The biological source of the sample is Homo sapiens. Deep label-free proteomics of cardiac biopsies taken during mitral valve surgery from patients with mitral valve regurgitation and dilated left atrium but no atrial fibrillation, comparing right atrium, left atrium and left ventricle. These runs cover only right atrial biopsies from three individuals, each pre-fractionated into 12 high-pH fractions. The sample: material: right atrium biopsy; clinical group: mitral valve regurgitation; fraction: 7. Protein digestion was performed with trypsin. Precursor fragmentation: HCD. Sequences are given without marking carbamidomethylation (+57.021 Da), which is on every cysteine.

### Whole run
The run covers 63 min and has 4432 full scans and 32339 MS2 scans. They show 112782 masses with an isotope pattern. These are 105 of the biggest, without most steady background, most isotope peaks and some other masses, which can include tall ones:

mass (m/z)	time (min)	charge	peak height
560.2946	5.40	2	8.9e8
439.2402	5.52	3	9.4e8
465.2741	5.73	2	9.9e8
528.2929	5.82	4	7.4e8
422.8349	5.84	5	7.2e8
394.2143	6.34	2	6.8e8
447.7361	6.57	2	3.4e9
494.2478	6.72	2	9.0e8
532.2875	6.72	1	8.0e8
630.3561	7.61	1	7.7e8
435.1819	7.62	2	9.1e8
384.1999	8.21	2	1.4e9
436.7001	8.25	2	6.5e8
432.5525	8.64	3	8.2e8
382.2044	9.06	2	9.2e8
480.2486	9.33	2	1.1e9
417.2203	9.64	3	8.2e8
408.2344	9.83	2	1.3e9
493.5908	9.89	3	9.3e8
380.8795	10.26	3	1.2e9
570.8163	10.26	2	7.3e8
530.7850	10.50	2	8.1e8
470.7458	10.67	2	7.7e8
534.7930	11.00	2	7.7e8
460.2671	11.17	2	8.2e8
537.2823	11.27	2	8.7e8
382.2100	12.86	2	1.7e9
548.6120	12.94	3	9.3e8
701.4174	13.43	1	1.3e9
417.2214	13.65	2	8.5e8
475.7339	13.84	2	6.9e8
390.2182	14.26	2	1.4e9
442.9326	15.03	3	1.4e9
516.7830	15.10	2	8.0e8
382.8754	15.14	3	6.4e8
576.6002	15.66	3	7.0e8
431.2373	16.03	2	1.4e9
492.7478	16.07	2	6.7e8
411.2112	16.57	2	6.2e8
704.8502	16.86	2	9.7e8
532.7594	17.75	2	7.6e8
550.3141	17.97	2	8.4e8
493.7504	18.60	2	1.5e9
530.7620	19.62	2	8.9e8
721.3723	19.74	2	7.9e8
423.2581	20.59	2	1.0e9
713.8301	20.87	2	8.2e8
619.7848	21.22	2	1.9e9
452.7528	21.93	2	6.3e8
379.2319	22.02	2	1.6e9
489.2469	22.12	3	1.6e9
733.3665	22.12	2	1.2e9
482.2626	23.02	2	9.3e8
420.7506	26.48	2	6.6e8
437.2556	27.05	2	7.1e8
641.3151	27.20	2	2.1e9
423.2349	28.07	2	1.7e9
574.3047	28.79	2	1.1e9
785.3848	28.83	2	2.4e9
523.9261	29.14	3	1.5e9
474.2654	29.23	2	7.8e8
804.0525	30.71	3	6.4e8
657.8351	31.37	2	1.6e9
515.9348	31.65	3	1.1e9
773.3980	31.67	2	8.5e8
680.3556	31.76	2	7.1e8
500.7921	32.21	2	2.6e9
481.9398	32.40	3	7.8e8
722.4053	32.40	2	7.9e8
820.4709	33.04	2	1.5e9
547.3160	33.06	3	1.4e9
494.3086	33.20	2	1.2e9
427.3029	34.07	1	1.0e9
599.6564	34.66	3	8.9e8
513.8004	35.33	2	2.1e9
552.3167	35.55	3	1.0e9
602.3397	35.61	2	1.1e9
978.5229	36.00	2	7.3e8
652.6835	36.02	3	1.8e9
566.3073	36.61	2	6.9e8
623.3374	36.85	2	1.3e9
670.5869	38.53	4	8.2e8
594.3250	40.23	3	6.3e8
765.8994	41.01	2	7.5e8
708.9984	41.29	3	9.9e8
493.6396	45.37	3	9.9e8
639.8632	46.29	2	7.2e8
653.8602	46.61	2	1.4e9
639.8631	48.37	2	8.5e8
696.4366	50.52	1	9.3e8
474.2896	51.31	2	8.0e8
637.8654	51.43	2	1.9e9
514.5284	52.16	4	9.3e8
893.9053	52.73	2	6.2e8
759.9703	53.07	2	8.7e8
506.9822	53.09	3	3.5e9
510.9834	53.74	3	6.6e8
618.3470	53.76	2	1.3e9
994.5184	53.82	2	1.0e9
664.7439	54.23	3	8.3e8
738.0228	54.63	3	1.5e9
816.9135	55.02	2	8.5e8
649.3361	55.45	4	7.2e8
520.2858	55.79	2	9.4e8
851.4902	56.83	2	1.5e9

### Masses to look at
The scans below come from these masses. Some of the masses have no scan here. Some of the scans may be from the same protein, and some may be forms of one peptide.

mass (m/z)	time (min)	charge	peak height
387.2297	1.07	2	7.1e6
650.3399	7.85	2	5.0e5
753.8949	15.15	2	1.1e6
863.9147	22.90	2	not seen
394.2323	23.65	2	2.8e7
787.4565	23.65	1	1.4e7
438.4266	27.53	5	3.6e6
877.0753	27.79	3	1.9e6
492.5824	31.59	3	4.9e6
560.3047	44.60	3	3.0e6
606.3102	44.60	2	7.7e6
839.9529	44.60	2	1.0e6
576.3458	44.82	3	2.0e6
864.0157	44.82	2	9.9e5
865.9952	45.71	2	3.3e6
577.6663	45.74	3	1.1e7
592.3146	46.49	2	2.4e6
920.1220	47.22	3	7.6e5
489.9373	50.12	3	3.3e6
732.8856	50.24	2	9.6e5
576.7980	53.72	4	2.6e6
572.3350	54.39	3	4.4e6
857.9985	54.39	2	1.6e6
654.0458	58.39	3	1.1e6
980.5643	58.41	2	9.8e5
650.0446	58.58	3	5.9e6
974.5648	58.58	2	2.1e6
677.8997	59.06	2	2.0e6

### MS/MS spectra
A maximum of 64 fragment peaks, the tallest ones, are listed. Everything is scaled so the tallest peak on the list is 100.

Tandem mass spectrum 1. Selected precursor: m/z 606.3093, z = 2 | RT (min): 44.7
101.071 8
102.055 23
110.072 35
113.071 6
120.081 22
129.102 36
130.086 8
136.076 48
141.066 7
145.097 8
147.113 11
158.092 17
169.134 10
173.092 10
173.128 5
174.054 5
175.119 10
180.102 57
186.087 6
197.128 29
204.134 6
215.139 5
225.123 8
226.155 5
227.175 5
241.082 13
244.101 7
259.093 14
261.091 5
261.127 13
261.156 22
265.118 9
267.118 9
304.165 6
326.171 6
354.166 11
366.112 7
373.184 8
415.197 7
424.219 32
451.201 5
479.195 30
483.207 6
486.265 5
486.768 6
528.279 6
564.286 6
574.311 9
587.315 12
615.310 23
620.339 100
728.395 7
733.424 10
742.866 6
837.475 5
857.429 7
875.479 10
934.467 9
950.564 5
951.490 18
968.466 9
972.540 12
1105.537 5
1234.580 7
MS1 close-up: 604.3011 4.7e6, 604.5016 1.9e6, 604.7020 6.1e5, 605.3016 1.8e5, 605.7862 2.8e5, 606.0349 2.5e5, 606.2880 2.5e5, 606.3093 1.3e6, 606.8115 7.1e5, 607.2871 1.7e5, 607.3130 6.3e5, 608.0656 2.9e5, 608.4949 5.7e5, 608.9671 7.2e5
Peak assignments: y1-H2O = 129.102 | y1-NH3 = 130.086 | immonium Y = 136.076 | y1 = 147.113 | b2-CH4SO = 197.128 | y2 = 204.134 | b2 = 261.127 | y3 = 261.156 | b3-CH4SO = 415.197 | y4 = 424.219 | a3 = 451.201 | b3 = 479.195 | b4-CH4SO = 528.279 | precursor-CH4SO^2 = 574.311 | y6 = 620.339 | y7 = 733.424 | y8-NH3 = 934.467 | y8 = 951.490
Candidate peptides:
- LM(ox)W(diox)IPVYGGK, 90%

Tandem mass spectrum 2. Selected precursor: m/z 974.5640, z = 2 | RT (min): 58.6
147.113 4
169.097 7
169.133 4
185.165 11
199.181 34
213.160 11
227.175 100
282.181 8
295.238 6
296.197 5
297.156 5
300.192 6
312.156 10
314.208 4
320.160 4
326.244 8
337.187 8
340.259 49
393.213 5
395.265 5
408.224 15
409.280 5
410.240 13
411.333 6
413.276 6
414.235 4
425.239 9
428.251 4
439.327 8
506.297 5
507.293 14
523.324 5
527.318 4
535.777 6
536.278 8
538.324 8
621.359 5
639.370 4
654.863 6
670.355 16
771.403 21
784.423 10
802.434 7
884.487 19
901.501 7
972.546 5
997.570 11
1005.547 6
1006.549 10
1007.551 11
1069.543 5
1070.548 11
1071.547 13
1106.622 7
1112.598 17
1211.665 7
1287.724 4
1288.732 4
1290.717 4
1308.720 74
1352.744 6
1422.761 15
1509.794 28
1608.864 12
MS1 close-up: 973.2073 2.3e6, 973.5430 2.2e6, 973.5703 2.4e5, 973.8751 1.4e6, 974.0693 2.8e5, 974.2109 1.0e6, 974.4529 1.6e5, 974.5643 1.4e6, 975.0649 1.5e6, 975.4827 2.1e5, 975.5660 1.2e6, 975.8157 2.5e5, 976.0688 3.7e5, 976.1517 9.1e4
Peak assignments: y1 = 147.113 | internal IV-CO = 185.165 | a2 = 199.181 | internal IV = 213.160 | b2 = 227.175 | internal IVS-H2O = 282.181 | internal IVS = 300.192 | internal PVD = 312.156 | y2-NH3 = 320.160 | internal LIV = 326.244 | y2 = 337.187 | b3 = 340.259 | y3 = 408.224 | a4 = 411.333 | internal LIVS = 413.276 | internal IVSN = 414.235 | internal PVDI = 425.239 | b4 = 439.327 | y4 = 507.293 | internal PVDIL = 538.324 | internal PVDILT = 639.370 | y11^2 = 654.863 | y5 = 670.355 | y6 = 771.403 | y7 = 884.487 | y8 = 997.570 | y9 = 1112.598 | y10 = 1211.665 | y11-H2O = 1290.717 | y11 = 1308.720 | y12 = 1422.761 | y13 = 1509.794 | y14 = 1608.864
Candidate peptides:
- LLIVSNPVDILTYVAW(kyn)K, 85%

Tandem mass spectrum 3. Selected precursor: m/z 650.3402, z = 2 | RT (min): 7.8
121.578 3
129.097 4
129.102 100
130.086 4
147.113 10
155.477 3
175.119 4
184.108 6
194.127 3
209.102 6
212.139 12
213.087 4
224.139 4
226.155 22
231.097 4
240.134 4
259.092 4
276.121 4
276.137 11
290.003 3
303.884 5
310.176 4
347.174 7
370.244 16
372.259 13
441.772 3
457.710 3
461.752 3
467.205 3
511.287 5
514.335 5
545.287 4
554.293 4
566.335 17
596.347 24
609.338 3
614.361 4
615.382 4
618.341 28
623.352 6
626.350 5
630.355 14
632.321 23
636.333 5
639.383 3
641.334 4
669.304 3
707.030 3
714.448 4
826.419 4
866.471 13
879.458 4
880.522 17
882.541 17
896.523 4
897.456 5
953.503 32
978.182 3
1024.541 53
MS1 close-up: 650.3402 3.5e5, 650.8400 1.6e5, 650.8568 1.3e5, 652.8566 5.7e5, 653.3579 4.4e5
Peak assignments: y1-H2O = 129.102 | y1-NH3 = 130.086 | y1 = 147.113 | b2-CH4SO = 212.139 | b2 = 276.137 | y2 = 310.176 | b3 = 347.174 | precursor-CH4SO^2 = 618.341 | precursor-H2O^2 = 641.334 | y7 = 866.471 | y8 = 953.503 | y9 = 1024.541
Candidate peptides:
- M(ox)KASGTLREYK, 99%

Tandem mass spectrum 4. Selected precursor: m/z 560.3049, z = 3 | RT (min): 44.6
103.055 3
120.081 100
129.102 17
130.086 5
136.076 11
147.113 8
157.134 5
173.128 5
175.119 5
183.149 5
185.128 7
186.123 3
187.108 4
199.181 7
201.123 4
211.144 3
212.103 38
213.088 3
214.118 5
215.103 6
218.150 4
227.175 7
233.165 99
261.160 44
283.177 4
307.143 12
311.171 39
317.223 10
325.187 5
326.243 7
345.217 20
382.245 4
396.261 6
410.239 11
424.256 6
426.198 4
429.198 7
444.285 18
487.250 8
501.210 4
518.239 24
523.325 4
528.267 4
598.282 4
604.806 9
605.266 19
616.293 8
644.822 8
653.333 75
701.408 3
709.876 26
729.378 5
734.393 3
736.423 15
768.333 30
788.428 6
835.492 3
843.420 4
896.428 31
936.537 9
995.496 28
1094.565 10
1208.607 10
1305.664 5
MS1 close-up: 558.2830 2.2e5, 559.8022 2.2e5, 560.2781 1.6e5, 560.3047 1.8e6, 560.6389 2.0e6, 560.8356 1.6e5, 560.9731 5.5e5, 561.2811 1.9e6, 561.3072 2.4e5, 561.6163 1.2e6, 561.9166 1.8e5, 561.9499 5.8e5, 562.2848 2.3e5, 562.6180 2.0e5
Peak assignments: immonium F = 120.081 | y1-H2O = 129.102 | y1-NH3 = 130.086 | immonium Y = 136.076 | y1 = 147.113 | internal IP-CO = 183.149 | internal NV-CO = 186.123 | internal II-CO = 199.181 | internal IP = 211.144 | internal PN = 212.103 | internal NV = 214.118 | internal II = 227.175 | a2 = 233.165 | b2 = 261.160 | y2 = 307.143 | internal PNV = 311.171 | internal IPN = 325.187 | internal PNVV = 410.239 | internal IPNV = 424.256 | y4-NH3 = 501.210 | y4 = 518.239 | y10^2 = 604.806 | y5 = 605.266 | y11-NH3^2 = 644.822 | y11^2 = 653.333 | y12^2 = 709.876 | y6 = 768.333 | y7 = 896.428 | y8 = 995.496 | y9 = 1094.565 | y10 = 1208.607 | y11 = 1305.664
Candidate peptides:
- FIIPNVVKYSPNCK, 99%
Further peaks fit a co-eluting peptide: VDVDVPDVNIEGPDAK, charge 3, m/z 561.28; its peaks: b2 = 215.103 | y2 = 218.150 | b4 = 429.198 | y5 = 487.250 | b5 = 528.267 | y6 = 616.293 | y7 = 729.378 | y8 = 843.420

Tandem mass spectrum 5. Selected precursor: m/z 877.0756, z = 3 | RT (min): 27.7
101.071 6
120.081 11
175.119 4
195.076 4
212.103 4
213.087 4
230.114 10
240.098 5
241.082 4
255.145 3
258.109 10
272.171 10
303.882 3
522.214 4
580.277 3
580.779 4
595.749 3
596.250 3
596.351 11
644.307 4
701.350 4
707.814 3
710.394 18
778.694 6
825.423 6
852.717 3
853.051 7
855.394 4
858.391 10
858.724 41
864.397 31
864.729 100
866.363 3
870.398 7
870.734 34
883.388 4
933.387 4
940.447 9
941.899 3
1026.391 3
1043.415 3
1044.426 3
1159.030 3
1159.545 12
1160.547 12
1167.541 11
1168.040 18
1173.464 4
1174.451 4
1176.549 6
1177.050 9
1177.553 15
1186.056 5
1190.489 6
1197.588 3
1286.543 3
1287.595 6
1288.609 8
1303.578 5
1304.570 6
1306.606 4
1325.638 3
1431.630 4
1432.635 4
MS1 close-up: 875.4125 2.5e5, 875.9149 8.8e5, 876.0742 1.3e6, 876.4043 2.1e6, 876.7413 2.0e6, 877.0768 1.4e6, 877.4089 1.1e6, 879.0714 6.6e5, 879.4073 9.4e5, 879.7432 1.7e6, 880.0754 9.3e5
Peak assignments: none
Candidate peptides: not identified

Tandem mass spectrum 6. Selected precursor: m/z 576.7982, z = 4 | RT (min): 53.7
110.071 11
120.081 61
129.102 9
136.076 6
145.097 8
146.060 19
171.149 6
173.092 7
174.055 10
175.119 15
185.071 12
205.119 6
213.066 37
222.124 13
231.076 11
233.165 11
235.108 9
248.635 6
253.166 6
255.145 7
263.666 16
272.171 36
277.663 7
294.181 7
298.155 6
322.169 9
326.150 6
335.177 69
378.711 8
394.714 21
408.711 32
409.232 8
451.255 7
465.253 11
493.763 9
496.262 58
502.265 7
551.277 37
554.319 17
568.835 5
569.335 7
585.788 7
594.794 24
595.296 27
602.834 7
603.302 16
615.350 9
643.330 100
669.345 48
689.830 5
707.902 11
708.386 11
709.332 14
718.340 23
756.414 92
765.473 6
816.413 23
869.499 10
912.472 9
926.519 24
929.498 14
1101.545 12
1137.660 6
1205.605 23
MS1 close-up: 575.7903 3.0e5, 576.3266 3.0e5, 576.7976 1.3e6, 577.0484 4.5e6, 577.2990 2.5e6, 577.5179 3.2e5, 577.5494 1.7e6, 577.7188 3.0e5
Peak assignments: immonium H = 110.071 | immonium F = 120.081 | y1 = 175.119 | y3^2 = 205.119 | internal FS = 235.108 | y4^2 = 248.635 | b2-NH3 = 253.166 | y2-NH3 = 255.145 | y2 = 272.171 | b4^2 = 277.663 | y5^2 = 322.169 | b5^2 = 335.177 | y6^2 = 378.711 | b6^2 = 408.711 | y3 = 409.232 | b7^2 = 465.253 | b8^2 = 493.763 | y4 = 496.262 | b9^2 = 551.277 | b4 = 554.319 | b10-H2O^2 = 585.788 | b10^2 = 594.794 | b10^2 M+1 = 595.296 | y5 = 643.330 | b5 = 669.345 | b11^2 = 689.830 | b12-H2O^2 = 709.332 | b12^2 = 718.340 | y6 = 756.414 | b6 = 816.413 | y7 = 869.499 | b7-NH3 = 912.472 | y8 = 926.519 | b7 = 929.498 | b9 = 1101.545
Candidate peptides:
- IRFHDFLGDSW(kyn)GILFSHPR, 90%

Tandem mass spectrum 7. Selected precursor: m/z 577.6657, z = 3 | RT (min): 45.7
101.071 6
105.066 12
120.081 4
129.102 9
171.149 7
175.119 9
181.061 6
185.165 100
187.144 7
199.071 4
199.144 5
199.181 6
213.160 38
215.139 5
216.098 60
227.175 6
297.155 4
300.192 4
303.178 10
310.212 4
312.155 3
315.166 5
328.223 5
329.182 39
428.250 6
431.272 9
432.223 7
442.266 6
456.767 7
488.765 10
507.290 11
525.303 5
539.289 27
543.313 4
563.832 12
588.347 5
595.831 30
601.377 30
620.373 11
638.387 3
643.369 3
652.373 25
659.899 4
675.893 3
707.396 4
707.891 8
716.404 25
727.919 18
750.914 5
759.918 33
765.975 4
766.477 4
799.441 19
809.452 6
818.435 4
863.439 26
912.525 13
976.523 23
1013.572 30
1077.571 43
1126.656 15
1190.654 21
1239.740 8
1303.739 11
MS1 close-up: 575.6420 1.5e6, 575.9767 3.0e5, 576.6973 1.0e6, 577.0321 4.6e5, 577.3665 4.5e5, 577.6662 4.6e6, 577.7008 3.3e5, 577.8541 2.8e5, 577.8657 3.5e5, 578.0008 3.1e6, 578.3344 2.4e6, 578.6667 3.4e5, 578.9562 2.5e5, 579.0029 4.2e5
Peak assignments: immonium Q = 101.071 | y1 = 175.119 | a2 = 185.165 | internal LT-CO = 187.144 | internal LL-CO = 199.181 | b2 = 213.160 | internal LT = 215.139 | internal SQ = 216.098 | internal LL = 227.175 | internal VSQ-H2O = 297.155 | b3 = 300.192 | y2 = 303.178 | internal LLT-H2O = 310.212 | internal VSQ = 315.166 | internal LLT = 328.223 | internal SQL = 329.182 | b4 = 428.250 | y3 = 431.272 | y7^2 = 432.223 | internal SQLL = 442.266 | y8-CH4SO^2 = 456.767 | y8^2 = 488.765 | y9-CH4SO^2 = 507.290 | y9^2 = 539.289 | y10-CH4SO^2 = 563.832 | y10^2 = 595.831 | y5 = 601.377 | y11-CH4SO^2 = 620.373 | y11-H2O^2 = 643.369 | y11^2 = 652.373 | y12-H2O^2 = 707.396 | y12-NH3^2 = 707.891 | y6 = 716.404 | y13-CH4SO^2 = 727.919 | y13-H2O^2 = 750.914 | y13^2 = 759.918 | y7-CH4SO = 799.441 | y14^2 = 809.452 | y7 = 863.439 | y8-CH4SO = 912.525 | y8 = 976.523 | y9-CH4SO = 1013.572 | y9 = 1077.571 | y10-CH4SO = 1126.656 | y10 = 1190.654 | y11-CH4SO = 1239.740 | y11 = 1303.739
Candidate peptides:
- IVSQLLTLM(ox)DGLKQR, 99%

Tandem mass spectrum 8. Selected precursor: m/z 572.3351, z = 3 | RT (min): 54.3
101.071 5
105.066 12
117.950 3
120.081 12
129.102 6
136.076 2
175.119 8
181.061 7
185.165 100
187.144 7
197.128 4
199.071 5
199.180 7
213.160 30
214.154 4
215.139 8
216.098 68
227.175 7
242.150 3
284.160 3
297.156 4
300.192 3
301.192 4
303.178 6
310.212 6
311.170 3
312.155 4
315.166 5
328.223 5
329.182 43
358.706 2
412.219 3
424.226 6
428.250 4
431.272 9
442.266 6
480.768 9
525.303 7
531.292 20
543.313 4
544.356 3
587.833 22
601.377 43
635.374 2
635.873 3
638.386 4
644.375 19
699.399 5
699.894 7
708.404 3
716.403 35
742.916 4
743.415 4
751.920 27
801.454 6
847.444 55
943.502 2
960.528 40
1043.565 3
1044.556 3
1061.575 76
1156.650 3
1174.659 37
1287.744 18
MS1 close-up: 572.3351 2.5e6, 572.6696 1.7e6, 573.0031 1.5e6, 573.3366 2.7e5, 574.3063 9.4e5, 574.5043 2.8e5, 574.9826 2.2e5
Relative to scan 7, this peptide measures about 15.99 Da lighter. Shared peaks include scan 7's b2, b3, b4, y1, y2, y3, y5 and y6. Shifted by that mass, divided by the ion's charge: that scan's y7 to 847.444, y7^2 to 424.226, y8 to 960.528, y8^2 to 480.768, y9 to 1061.575.
Peak assignments: immonium Q = 101.071 | y1 = 175.119 | a2 = 185.165 | internal LT-CO = 187.144 | internal LT-H2O = 197.128 | internal LL-CO = 199.180 | b2 = 213.160 | internal QL-CO = 214.154 | internal LT = 215.139 | internal SQ = 216.098 | internal LL = 227.175 | internal QL = 242.150 | internal VSQ-H2O = 297.156 | b3 = 300.192 | y5^2 = 301.192 | y2 = 303.178 | internal LLT-H2O = 310.212 | internal SQL-H2O = 311.170 | internal VSQ = 315.166 | internal LLT = 328.223 | internal SQL = 329.182 | y6^2 = 358.706 | y7^2 = 424.226 | b4 = 428.250 | y3 = 431.272 | internal SQLL = 442.266 | y8^2 = 480.768 | y9^2 = 531.292 | y4 = 544.356 | y10^2 = 587.833 | y5 = 601.377 | y11-H2O^2 = 635.374 | y11-H2O^2 M+1 = 635.873 | y11^2 = 644.375 | y12-H2O^2 = 699.399 | y12-NH3^2 = 699.894 | y12^2 = 708.404 | y6 = 716.403 | y13-H2O^2 = 742.916 | y13-NH3^2 = 743.415 | y13^2 = 751.920 | y14^2 = 801.454 | y7 = 847.444 | y8-NH3 = 943.502 | y8 = 960.528 | y9-H2O = 1043.565 | y9-NH3 = 1044.556 | y9 = 1061.575 | y10-H2O = 1156.650 | y10 = 1174.659 | y11 = 1287.744
Candidate peptides:
- IVSQLLTLMDGLKQR, 99%

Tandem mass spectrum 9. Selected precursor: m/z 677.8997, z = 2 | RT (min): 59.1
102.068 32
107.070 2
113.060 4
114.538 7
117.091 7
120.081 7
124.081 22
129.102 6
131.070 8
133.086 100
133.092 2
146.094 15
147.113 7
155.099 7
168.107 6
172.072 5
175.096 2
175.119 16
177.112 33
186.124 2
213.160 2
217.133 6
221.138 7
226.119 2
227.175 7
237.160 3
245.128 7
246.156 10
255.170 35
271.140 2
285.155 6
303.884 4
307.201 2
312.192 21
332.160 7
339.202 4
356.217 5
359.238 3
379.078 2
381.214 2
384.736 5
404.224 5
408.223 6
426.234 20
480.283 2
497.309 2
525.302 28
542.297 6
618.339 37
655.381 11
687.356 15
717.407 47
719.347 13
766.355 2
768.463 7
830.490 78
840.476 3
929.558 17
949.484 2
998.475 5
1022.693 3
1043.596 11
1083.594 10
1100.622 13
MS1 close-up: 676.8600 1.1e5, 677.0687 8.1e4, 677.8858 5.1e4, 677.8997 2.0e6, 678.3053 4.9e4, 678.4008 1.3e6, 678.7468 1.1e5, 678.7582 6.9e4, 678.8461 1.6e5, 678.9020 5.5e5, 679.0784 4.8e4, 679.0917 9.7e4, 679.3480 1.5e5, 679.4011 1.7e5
Peak assignments: internal GN = 172.072 | y1 = 175.119 | internal VL = 213.160 | a2 = 227.175 | b2-H2O = 237.160 | y2 = 246.156 | b2 = 255.170 | internal GNV = 271.140 | internal LGN = 285.155 | b3 = 312.192 | y3 = 359.238 | b4-H2O = 408.223 | b4 = 426.234 | a5 = 497.309 | b5 = 525.302 | y10-NH3^2 = 542.297 | y5 = 618.339 | y6 = 717.407 | y7 = 830.490 | y8 = 929.558 | y9 = 1043.596 | y10-NH3 = 1083.594 | y10 = 1100.622
Candidate peptides:
- (fo)-LLGNVLVCVLAR, 80%

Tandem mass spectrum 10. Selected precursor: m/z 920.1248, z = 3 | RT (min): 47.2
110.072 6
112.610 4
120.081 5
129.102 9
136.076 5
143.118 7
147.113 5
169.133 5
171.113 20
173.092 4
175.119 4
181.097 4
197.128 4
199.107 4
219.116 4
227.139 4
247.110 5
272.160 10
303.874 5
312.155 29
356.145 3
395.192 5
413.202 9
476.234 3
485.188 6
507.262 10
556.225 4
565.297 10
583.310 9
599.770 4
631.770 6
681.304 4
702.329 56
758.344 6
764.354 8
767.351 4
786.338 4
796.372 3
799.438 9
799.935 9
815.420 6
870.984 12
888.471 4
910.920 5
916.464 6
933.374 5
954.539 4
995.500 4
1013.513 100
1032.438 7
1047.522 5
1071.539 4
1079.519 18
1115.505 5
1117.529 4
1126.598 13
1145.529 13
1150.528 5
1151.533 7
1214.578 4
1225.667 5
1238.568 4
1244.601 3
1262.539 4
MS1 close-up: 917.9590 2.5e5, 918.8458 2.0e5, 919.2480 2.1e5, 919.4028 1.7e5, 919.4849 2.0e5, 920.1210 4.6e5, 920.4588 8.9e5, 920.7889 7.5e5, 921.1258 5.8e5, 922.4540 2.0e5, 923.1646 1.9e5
Peak assignments: y1-H2O = 129.102 | a2 = 143.118 | y1 = 147.113 | internal PV-CO = 169.133 | b2 = 171.113 | internal AT = 173.092 | internal TP-H2O = 181.097 | internal PV = 197.128 | internal TP = 199.107 | b3 = 272.160 | internal PVD = 312.155 | internal PEE = 356.145 | internal TPVD = 413.202 | y4 = 476.234 | internal PEEE = 485.188 | y9^2 = 507.262 | internal PEEEA = 556.225 | b6-H2O = 565.297 | b6 = 583.310 | b11-H2O^2 = 599.770 | y6 = 702.329 | b14-H2O^2 = 758.344 | b14^2 = 767.351 | y7 = 815.420 | y8 = 916.464 | y9-H2O = 995.500 | y9 = 1013.513 | y19-H2O^2 = 1079.519 | y10 = 1126.598 | y11 = 1225.667
Candidate peptides:
- VATPVDW(diox)KDGDSVMVLPTIPEEEAK, 80%
- VATPVDWKDGDSVM(diox)VLPTIPEEEAK, 10%

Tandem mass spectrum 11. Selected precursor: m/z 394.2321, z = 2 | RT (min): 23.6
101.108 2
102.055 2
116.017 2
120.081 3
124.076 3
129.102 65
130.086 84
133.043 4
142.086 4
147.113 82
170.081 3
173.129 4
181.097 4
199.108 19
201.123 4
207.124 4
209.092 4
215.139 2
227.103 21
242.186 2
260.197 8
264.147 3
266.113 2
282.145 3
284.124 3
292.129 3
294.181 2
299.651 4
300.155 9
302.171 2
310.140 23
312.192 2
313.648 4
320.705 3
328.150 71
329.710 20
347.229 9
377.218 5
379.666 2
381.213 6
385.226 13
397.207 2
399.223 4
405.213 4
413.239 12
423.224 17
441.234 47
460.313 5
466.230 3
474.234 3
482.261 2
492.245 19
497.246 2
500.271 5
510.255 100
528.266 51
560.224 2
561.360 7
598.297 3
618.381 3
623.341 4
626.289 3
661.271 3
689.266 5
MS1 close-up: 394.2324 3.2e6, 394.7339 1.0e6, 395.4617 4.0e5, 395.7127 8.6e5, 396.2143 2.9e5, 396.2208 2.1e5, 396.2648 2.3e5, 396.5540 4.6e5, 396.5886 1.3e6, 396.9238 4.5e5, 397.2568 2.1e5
Peak assignments: immonium K = 101.108 | a1 = 102.055 | y1-H2O = 129.102 | y1-NH3 = 130.086 | y1 = 147.113 | internal LS-CO = 173.129 | a2 = 199.108 | internal LS = 201.123 | b2-H2O = 209.092 | internal TL = 215.139 | b2 = 227.103 | y2-H2O = 242.186 | y2 = 260.197 | internal PTL-H2O = 294.181 | a3 = 300.155 | internal TLS = 302.171 | b3-H2O = 310.140 | internal PTL = 312.192 | y6-H2O^2 = 320.705 | b3 = 328.150 | y6^2 = 329.710 | y3 = 347.229 | precursor-H2O^2 = 385.226 | internal PTLS = 399.223 | a4 = 413.239 | b4-H2O = 423.224 | b4 = 441.234 | y4 = 460.313 | a5 = 500.271 | b5-H2O = 510.255 | b5 = 528.266 | y5 = 561.360 | b6-H2O = 623.341
Candidate peptides:
- EPTLSLK, 99%

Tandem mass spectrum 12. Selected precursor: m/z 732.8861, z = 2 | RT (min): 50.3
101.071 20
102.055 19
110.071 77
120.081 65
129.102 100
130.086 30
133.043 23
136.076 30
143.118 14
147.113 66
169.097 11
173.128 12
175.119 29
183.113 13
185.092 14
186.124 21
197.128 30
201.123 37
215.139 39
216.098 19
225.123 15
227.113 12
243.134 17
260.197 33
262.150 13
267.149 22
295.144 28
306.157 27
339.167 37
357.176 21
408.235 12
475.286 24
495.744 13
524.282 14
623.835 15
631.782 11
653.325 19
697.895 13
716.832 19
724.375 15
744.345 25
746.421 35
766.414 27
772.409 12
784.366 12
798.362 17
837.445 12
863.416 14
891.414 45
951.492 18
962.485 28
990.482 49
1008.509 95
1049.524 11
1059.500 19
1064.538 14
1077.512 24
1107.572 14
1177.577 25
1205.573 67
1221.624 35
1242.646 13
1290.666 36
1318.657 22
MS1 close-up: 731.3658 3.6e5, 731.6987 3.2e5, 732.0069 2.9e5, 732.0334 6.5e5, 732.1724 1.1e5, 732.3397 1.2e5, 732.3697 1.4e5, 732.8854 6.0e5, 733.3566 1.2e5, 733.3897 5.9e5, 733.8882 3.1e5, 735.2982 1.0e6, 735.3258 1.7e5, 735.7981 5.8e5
Peak assignments: immonium Q = 101.071 | immonium F = 120.081 | y1-H2O = 129.102 | y1-NH3 = 130.086 | immonium Y = 136.076 | y1 = 147.113 | b2-NH3 = 227.113 | y2 = 260.197 | y4 = 475.286 | b7^2 = 495.744 | precursor-NH3^2 = 724.375 | b5 = 744.345 | a6 = 863.416 | b6 = 891.414 | a7 = 962.485 | b7 = 990.482 | a8 = 1049.524 | b8-H2O = 1059.500 | b8 = 1077.512 | a9 = 1177.577 | b9 = 1205.573 | y9 = 1221.624 | a10 = 1290.666 | b10 = 1318.657
Candidate peptides:
- SRFW(kyn)YFVSQLK, 85%

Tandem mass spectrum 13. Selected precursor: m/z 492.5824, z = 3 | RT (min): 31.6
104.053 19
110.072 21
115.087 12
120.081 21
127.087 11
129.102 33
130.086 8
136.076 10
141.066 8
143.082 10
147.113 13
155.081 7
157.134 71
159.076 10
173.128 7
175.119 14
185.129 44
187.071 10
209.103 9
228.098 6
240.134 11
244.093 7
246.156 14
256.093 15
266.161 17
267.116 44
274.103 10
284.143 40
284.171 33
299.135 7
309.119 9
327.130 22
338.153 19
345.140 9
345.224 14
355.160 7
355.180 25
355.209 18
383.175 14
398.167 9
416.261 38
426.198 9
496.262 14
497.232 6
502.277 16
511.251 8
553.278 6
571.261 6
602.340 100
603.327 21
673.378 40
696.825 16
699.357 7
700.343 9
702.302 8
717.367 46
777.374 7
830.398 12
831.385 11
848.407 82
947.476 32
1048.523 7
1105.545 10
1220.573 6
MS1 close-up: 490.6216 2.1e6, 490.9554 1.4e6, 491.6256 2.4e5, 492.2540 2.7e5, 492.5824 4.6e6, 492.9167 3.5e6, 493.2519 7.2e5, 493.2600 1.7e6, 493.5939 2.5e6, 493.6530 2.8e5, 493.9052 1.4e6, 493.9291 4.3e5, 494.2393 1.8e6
Peak assignments: immonium M = 104.053 | immonium H = 110.072 | internal AA-CO = 115.087 | immonium F = 120.081 | y1-H2O = 129.102 | y1-NH3 = 130.086 | internal GT-H2O = 141.066 | internal AA = 143.082 | y1 = 147.113 | a2 = 157.134 | internal GT = 159.076 | b2 = 185.129 | internal AD = 187.071 | internal AH = 209.103 | internal ADG = 244.093 | internal DGT-H2O = 256.093 | y2-H2O = 266.161 | internal DGT = 274.103 | y2 = 284.171 | internal ADGT = 345.140 | y3 = 355.209 | y4 = 502.277 | b6-H2O = 511.251 | y10^2 = 553.278 | y5 = 603.327 | y6-H2O = 699.357 | y6-NH3 = 700.343 | y6 = 717.367 | y7-H2O = 830.398 | y7-NH3 = 831.385 | y7 = 848.407 | y8 = 947.476 | y9 = 1048.523 | y10 = 1105.545 | y11 = 1220.573
Candidate peptides:
- LAADGTVMNTFAHK, 99%

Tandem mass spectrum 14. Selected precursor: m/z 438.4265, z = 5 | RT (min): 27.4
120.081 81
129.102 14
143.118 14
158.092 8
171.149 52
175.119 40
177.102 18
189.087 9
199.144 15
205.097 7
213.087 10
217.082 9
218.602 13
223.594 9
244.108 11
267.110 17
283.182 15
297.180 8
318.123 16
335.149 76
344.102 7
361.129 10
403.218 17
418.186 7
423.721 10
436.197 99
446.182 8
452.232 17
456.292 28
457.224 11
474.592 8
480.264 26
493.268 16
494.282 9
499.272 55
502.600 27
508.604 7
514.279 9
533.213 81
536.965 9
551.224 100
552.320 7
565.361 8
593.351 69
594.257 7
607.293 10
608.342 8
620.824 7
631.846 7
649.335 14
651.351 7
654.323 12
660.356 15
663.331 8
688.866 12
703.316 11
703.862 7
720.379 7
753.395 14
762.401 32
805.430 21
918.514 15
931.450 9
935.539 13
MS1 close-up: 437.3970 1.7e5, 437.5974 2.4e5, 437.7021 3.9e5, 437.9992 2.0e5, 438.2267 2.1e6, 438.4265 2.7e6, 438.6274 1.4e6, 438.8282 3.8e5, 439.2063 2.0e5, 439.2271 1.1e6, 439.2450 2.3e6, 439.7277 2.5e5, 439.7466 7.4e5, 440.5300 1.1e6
Peak assignments: immonium F = 120.081 | y1-NH3 = 158.092 | a2 = 171.149 | y1 = 175.119 | internal GF-CO = 177.102 | internal TD-CO = 189.087 | b2 = 199.144 | internal GF = 205.097 | internal PD = 213.087 | internal TD = 217.082 | y3^2 = 218.602 | y4-H2O^2 = 267.110 | b5^2 = 297.180 | y2-NH3 = 318.123 | y2 = 335.149 | b7^2 = 403.218 | y3-H2O = 418.186 | y3 = 436.197 | b4 = 456.292 | internal VTRH = 494.282 | b14^3 = 508.604 | y4-H2O = 533.213 | y4 = 551.224 | b5 = 593.351 | b11^2 = 631.846 | b12-H2O^2 = 651.351 | b12^2 = 660.356 | y6-H2O = 703.316 | b14-H2O^2 = 753.395 | b14^2 = 762.401 | b7 = 805.430 | b8 = 918.514
Candidate peptides:
- VVTRHPDLKTDGFGIDTCR with an M+1 precursor, 99%

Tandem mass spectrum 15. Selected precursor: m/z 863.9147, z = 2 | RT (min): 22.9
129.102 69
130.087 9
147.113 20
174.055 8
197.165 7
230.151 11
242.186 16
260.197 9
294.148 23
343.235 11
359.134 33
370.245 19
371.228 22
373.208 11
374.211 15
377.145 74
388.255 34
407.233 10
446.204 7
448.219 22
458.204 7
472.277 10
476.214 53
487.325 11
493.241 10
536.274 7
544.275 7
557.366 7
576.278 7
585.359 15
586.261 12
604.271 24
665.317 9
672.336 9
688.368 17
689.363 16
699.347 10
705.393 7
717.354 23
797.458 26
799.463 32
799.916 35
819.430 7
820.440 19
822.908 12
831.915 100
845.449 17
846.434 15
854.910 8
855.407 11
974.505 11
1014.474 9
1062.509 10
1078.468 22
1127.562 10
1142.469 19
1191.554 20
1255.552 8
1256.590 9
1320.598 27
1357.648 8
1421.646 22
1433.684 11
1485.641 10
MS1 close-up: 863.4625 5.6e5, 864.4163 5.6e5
Peak assignments: y1-H2O = 129.102 | y1-NH3 = 130.087 | y1 = 147.113 | y2-CH4SO = 230.151 | b2 = 242.186 | y2 = 294.148 | b3 = 343.235 | y3 = 407.233 | b4 = 472.277 | internal LSM(ox)Q = 476.214 | y4 = 536.274 | a5 = 557.366 | b5 = 585.359 | y5 = 665.317 | b7 = 819.430 | precursor-CH4SO^2 = 831.915 | precursor-H2O^2 = 854.910 | precursor-NH3^2 = 855.407 | b9 = 1062.509 | y9-CH4SO = 1078.468 | b10-CH4SO = 1127.562 | y9 = 1142.469 | b10 = 1191.554 | y10 = 1255.552 | b11 = 1320.598 | y12-CH4SO = 1421.646 | b12 = 1433.684 | y12 = 1485.641
Candidate peptides:
- KLTELSM(ox)QDEELM(ox)K, 99%

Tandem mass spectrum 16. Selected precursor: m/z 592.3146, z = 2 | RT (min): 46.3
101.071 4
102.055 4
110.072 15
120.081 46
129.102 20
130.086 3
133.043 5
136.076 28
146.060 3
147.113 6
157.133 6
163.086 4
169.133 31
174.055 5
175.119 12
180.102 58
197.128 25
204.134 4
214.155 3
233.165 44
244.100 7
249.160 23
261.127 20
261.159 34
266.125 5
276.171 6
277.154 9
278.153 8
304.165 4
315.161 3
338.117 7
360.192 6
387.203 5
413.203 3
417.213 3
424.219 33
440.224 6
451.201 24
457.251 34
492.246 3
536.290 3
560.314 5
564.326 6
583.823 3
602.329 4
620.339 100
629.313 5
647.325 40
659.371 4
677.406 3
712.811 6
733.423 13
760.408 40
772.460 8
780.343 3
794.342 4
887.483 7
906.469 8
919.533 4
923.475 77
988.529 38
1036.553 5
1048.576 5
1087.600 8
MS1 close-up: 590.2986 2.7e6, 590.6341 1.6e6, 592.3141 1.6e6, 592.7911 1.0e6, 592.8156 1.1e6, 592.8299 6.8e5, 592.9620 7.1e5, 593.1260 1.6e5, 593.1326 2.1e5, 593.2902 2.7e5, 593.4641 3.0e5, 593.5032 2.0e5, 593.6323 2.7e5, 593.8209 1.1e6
Compared with scan 1, the neutral mass is about 27.99 Da lighter. The peaks in common include that scan's b2, y1, y2, y3, y4, y6 and y7. Shifted by that mass: scan 1's b3 to 451.201.
Peak assignments: y1-H2O = 129.102 | y1-NH3 = 130.086 | immonium Y = 136.076 | y1 = 147.113 | b2-CH4SO = 197.128 | y2 = 204.134 | b2 = 261.127 | y3 = 261.159 | internal W(kyn)I-CO = 276.171 | internal W(kyn)I = 304.165 | internal M(ox)W(kyn) = 338.117 | internal PVY = 360.192 | b3-CH4SO = 387.203 | internal PVYG = 417.213 | y4 = 424.219 | b3 = 451.201 | precursor-CH4SO^2 = 560.314 | y6 = 620.339 | y7 = 733.423 | b6 = 760.408 | y8-NH3 = 906.469 | b7 = 923.475
Candidate peptides:
- LM(ox)W(kyn)IPVYGGK, 90%

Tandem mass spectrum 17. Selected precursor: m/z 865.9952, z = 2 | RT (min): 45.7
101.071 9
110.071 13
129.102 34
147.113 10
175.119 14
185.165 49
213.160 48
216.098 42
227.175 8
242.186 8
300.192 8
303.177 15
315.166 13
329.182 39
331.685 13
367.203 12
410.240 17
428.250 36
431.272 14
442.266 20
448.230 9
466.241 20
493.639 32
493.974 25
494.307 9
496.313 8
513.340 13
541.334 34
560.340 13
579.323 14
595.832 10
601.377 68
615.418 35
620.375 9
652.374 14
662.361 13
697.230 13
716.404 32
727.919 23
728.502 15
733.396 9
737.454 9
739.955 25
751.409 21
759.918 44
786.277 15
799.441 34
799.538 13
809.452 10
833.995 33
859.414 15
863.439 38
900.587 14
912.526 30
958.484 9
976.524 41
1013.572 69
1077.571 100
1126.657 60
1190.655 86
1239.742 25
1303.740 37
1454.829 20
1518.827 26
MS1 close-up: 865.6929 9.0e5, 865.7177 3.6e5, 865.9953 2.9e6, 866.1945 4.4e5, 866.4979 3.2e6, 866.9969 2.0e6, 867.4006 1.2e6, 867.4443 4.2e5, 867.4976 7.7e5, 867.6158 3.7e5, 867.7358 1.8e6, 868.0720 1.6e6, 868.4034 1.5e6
The same neutral mass as scan 7, at another charge and at about the same time. Recurring here: that scan's y8, y9, y10, y10^2, y11, y11^2, y13^2 and y14^2.
Peak assignments: immonium Q = 101.071 | y1 = 175.119 | a2 = 185.165 | b2 = 213.160 | internal SQ = 216.098 | internal LL = 227.175 | internal LK = 242.186 | b3 = 300.192 | y2 = 303.177 | internal VSQ = 315.166 | internal SQL = 329.182 | b4-H2O = 410.240 | b4 = 428.250 | y3 = 431.272 | internal SQLL = 442.266 | a5 = 513.340 | b5 = 541.334 | y10^2 = 595.832 | y5 = 601.377 | y11-CH4SO^2 = 620.375 | y11^2 = 652.374 | y6 = 716.404 | y13-CH4SO^2 = 727.919 | b7-H2O = 737.454 | y13-NH3^2 = 751.409 | y13^2 = 759.918 | y7-CH4SO = 799.441 | y14^2 = 809.452 | precursor-CH4SO^2 = 833.995 | y7 = 863.439 | y8-CH4SO = 912.526 | y8 = 976.524 | y9-CH4SO = 1013.572 | y9 = 1077.571 | y10-CH4SO = 1126.657 | y10 = 1190.655 | y11-CH4SO = 1239.742 | y11 = 1303.740 | y13-CH4SO = 1454.829 | y13 = 1518.827
Candidate peptides:
- IVSQLLTLM(ox)DGLKQR, 99%

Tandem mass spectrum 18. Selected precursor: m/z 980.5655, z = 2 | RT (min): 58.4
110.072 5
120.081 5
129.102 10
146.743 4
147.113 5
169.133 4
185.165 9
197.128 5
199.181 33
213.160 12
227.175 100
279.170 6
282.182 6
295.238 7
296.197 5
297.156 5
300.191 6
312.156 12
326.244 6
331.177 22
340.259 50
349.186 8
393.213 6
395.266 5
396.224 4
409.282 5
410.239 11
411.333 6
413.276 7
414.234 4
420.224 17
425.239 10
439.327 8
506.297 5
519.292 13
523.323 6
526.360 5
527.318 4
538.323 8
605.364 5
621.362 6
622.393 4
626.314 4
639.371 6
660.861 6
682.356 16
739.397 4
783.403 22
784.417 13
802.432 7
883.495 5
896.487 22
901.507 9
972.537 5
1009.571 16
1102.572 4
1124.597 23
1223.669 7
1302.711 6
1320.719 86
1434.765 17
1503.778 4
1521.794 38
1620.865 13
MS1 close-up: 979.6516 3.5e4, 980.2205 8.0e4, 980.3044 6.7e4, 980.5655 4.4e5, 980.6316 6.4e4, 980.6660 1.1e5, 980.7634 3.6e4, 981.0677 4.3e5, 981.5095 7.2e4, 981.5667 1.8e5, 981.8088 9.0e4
Relative to scan 2, this peptide measures about 12.00 Da heavier. Shared peaks include that scan's b2, b3, b4 and y1. Moved by the same mass: that scan's y2 to 349.186, y3 to 420.224, y4 to 519.292, y5 to 682.356, y6 to 783.403.
Peak assignments: y1-H2O = 129.102 | y1 = 147.113 | internal PV-CO = 169.133 | internal IV-CO = 185.165 | internal PV = 197.128 | a2 = 199.181 | internal IV = 213.160 | b2 = 227.175 | internal IVS-H2O = 282.182 | internal IVS = 300.191 | internal PVD = 312.156 | internal LIV = 326.244 | y2-H2O = 331.177 | b3 = 340.259 | y2 = 349.186 | a4 = 411.333 | internal LIVS = 413.276 | internal IVSN = 414.234 | y3 = 420.224 | internal PVDI = 425.239 | b4 = 439.327 | y4 = 519.292 | b5 = 526.360 | internal PVDIL = 538.323 | b6-H2O = 622.393 | internal PVDILT = 639.371 | y11^2 = 660.861 | y5 = 682.356 | y6 = 783.403 | y7 = 896.487 | y8 = 1009.571 | y9 = 1124.597 | y10 = 1223.669 | y11-H2O = 1302.711 | y11 = 1320.719 | y12 = 1434.765 | y13-H2O = 1503.778 | y13 = 1521.794 | y14 = 1620.865
Candidate peptides:
- LLIVSNPVDILTYVAW(ox)K, 85%

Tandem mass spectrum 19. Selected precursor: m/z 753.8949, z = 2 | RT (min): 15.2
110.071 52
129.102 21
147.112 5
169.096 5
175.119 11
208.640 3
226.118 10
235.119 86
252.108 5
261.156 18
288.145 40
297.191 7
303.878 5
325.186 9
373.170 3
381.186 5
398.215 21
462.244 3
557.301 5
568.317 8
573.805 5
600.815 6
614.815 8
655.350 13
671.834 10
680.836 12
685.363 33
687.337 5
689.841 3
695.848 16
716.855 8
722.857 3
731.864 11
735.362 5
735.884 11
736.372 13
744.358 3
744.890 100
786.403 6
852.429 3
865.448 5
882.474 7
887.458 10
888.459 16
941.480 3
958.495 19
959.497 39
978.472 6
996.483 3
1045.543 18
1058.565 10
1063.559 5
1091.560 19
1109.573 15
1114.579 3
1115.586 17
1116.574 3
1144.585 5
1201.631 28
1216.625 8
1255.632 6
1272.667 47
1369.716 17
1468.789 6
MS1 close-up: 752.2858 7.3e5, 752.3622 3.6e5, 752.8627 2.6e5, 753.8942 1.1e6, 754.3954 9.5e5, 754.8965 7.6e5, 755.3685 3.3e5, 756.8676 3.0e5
Peak assignments: immonium H = 110.071 | y1-H2O = 129.102 | y1 = 147.112 | internal PA = 169.096 | internal PAG = 226.118 | b2 = 235.119 | internal HN = 252.108 | y2 = 261.156 | b3-H2O = 288.145 | internal PAGV = 325.186 | y3-NH3 = 381.186 | y3 = 398.215 | b5 = 462.244 | y5 = 568.317 | b12-H2O^2 = 614.815 | y6 = 655.350 | b13-H2O^2 = 671.834 | b13^2 = 680.836 | y13^2 = 685.363 | b7-H2O = 735.362 | precursor-H2O^2 = 744.890 | b8 = 852.429 | y8-NH3 = 865.448 | y8 = 882.474 | b10-H2O = 978.472 | b10 = 996.483 | y9 = 1045.543 | b11-H2O = 1091.560 | b11 = 1109.573 | y11 = 1201.631 | y12-NH3 = 1255.632 | y12 = 1272.667 | y13 = 1369.716
Candidate peptides:
- HPAGVYQVSGLHNK, 99%
Further peaks fit a co-eluting peptide: TSTTGVATTQSPTPR, charge 2, m/z 752.88; its peaks: y1 = 175.119 | y5 = 557.301 | y7 = 786.403 | y8 = 887.458 | y9 = 958.495 | y11 = 1114.579

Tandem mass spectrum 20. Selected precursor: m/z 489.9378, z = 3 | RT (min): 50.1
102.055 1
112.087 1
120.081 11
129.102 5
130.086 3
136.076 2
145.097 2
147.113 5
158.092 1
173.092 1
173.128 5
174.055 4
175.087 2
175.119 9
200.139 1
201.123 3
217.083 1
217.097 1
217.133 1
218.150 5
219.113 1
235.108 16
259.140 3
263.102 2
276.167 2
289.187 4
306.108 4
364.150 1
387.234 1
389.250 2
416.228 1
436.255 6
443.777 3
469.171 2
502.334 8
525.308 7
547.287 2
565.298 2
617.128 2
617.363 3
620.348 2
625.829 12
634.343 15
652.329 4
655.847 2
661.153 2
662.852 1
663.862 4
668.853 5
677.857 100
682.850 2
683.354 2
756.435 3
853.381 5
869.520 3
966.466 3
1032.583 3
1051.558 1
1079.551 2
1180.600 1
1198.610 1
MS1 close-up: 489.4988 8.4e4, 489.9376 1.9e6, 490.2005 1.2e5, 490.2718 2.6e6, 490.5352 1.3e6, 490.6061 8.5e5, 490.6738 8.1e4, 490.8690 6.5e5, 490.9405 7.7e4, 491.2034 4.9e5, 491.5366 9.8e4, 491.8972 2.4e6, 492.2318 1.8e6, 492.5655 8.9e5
Peak assignments: none
Candidate peptides: unknown

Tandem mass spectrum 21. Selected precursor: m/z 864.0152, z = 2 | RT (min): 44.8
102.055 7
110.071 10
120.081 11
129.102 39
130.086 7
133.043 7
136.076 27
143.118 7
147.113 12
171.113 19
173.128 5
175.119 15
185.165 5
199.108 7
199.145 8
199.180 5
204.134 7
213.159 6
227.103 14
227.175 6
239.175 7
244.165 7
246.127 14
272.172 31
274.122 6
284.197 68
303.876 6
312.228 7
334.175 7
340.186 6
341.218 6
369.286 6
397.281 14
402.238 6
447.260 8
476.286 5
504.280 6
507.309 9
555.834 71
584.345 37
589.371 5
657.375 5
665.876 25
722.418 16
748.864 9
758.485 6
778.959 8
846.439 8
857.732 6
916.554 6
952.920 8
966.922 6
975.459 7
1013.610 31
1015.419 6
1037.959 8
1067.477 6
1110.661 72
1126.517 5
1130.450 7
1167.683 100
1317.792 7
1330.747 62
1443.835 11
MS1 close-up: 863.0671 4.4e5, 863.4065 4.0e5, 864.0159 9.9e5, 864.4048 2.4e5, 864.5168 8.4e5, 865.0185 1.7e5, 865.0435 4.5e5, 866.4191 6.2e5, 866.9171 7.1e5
Peak assignments: immonium Y = 136.076 | a2 = 143.118 | b2 = 171.113 | y1 = 175.119 | internal IL-CO = 199.180 | internal IL = 227.175 | b3 = 284.197 | internal LYG = 334.175 | a4 = 369.286 | b4 = 397.281 | internal LLYG = 447.260 | y10^2 = 507.309 | y11^2 = 555.834 | y12^2 = 584.345 | y13^2 = 665.876 | y14^2 = 722.418 | y7 = 758.485 | y15^2 = 778.959 | y9 = 916.554 | y10 = 1013.610 | y11 = 1110.661 | y12 = 1167.683 | y13 = 1330.747 | y14 = 1443.835
Candidate peptides:
- GILLYGPPGTGKTLIAR, 99%

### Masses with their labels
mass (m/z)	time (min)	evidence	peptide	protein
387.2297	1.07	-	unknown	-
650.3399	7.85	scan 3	M(ox)KASGTLREYK	RPL18A
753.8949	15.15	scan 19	HPAGVYQVSGLHNK	TNS1
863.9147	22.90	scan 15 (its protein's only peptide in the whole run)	KLTELSM(ox)QDEELM(ox)K	TIMM10 (rests on one peptide)
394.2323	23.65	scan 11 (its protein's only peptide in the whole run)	EPTLSLK	TRANK1 (rests on one peptide)
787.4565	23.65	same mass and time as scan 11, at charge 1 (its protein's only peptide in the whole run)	EPTLSLK	TRANK1 (rests on one peptide)
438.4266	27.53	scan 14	VVTRHPDLKTDGFGIDTCR with an M+1 precursor	CAPNS1
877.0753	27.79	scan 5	unknown	-
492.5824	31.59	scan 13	LAADGTVMNTFAHK	HSPB7
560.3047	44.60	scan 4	FIIPNVVKYSPNCK	LDHA
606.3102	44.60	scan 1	LM(ox)W(diox)IPVYGGK	COL14A1
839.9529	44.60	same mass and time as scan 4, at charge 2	FIIPNVVKYSPNCK	LDHA
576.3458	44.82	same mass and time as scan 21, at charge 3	GILLYGPPGTGKTLIAR	VCP
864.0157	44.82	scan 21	GILLYGPPGTGKTLIAR	VCP
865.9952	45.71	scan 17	IVSQLLTLM(ox)DGLKQR	VCP
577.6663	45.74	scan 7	IVSQLLTLM(ox)DGLKQR	VCP
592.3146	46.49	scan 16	LM(ox)W(kyn)IPVYGGK	COL14A1
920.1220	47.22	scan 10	VATPVDW(diox)KDGDSVMVLPTIPEEEAK (site uncertain)	PRDX6
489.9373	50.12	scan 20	unknown	-
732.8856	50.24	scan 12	SRFW(kyn)YFVSQLK	RPL18A
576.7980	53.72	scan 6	IRFHDFLGDSW(kyn)GILFSHPR	PRDX6
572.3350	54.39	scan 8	IVSQLLTLMDGLKQR	VCP
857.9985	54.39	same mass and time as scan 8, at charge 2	IVSQLLTLMDGLKQR	VCP
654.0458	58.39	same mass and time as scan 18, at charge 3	LLIVSNPVDILTYVAW(ox)K	LDHA (or a close relative)
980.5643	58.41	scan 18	LLIVSNPVDILTYVAW(ox)K	LDHA (or a close relative)
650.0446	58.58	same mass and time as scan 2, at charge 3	LLIVSNPVDILTYVAW(kyn)K	LDHA (or a close relative)
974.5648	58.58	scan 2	LLIVSNPVDILTYVAW(kyn)K	LDHA (or a close relative)
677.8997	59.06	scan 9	(fo)-LLGNVLVCVLAR (uncertain)	HBD (or a close relative), if the peptide is right

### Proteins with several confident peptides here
- Scans 2, 4 and 18: 2 peptides of L-lactate dehydrogenase A chain (LDHA, P00338). These scans cover residues 119-149 of its 332 residues. 1 of the peptides could also come from a close relative.
- Scans 3 and 12: 2 peptides of Large ribosomal subunit protein eL20 (RPL18A, Q02543). These scans cover residues 1-11 and 42-52 of its 176 residues.
- Scans 6 and 10: 2 peptides of Peroxiredoxin-6 (PRDX6, P30041). These scans cover residues 23-41 and 175-199 of its 224 residues.
- Scans 7, 8, 17 and 21: 2 peptides of Transitional endoplasmic reticulum ATPase (VCP, P55072). These scans cover residues 240-256 and 324-338 of its 806 residues.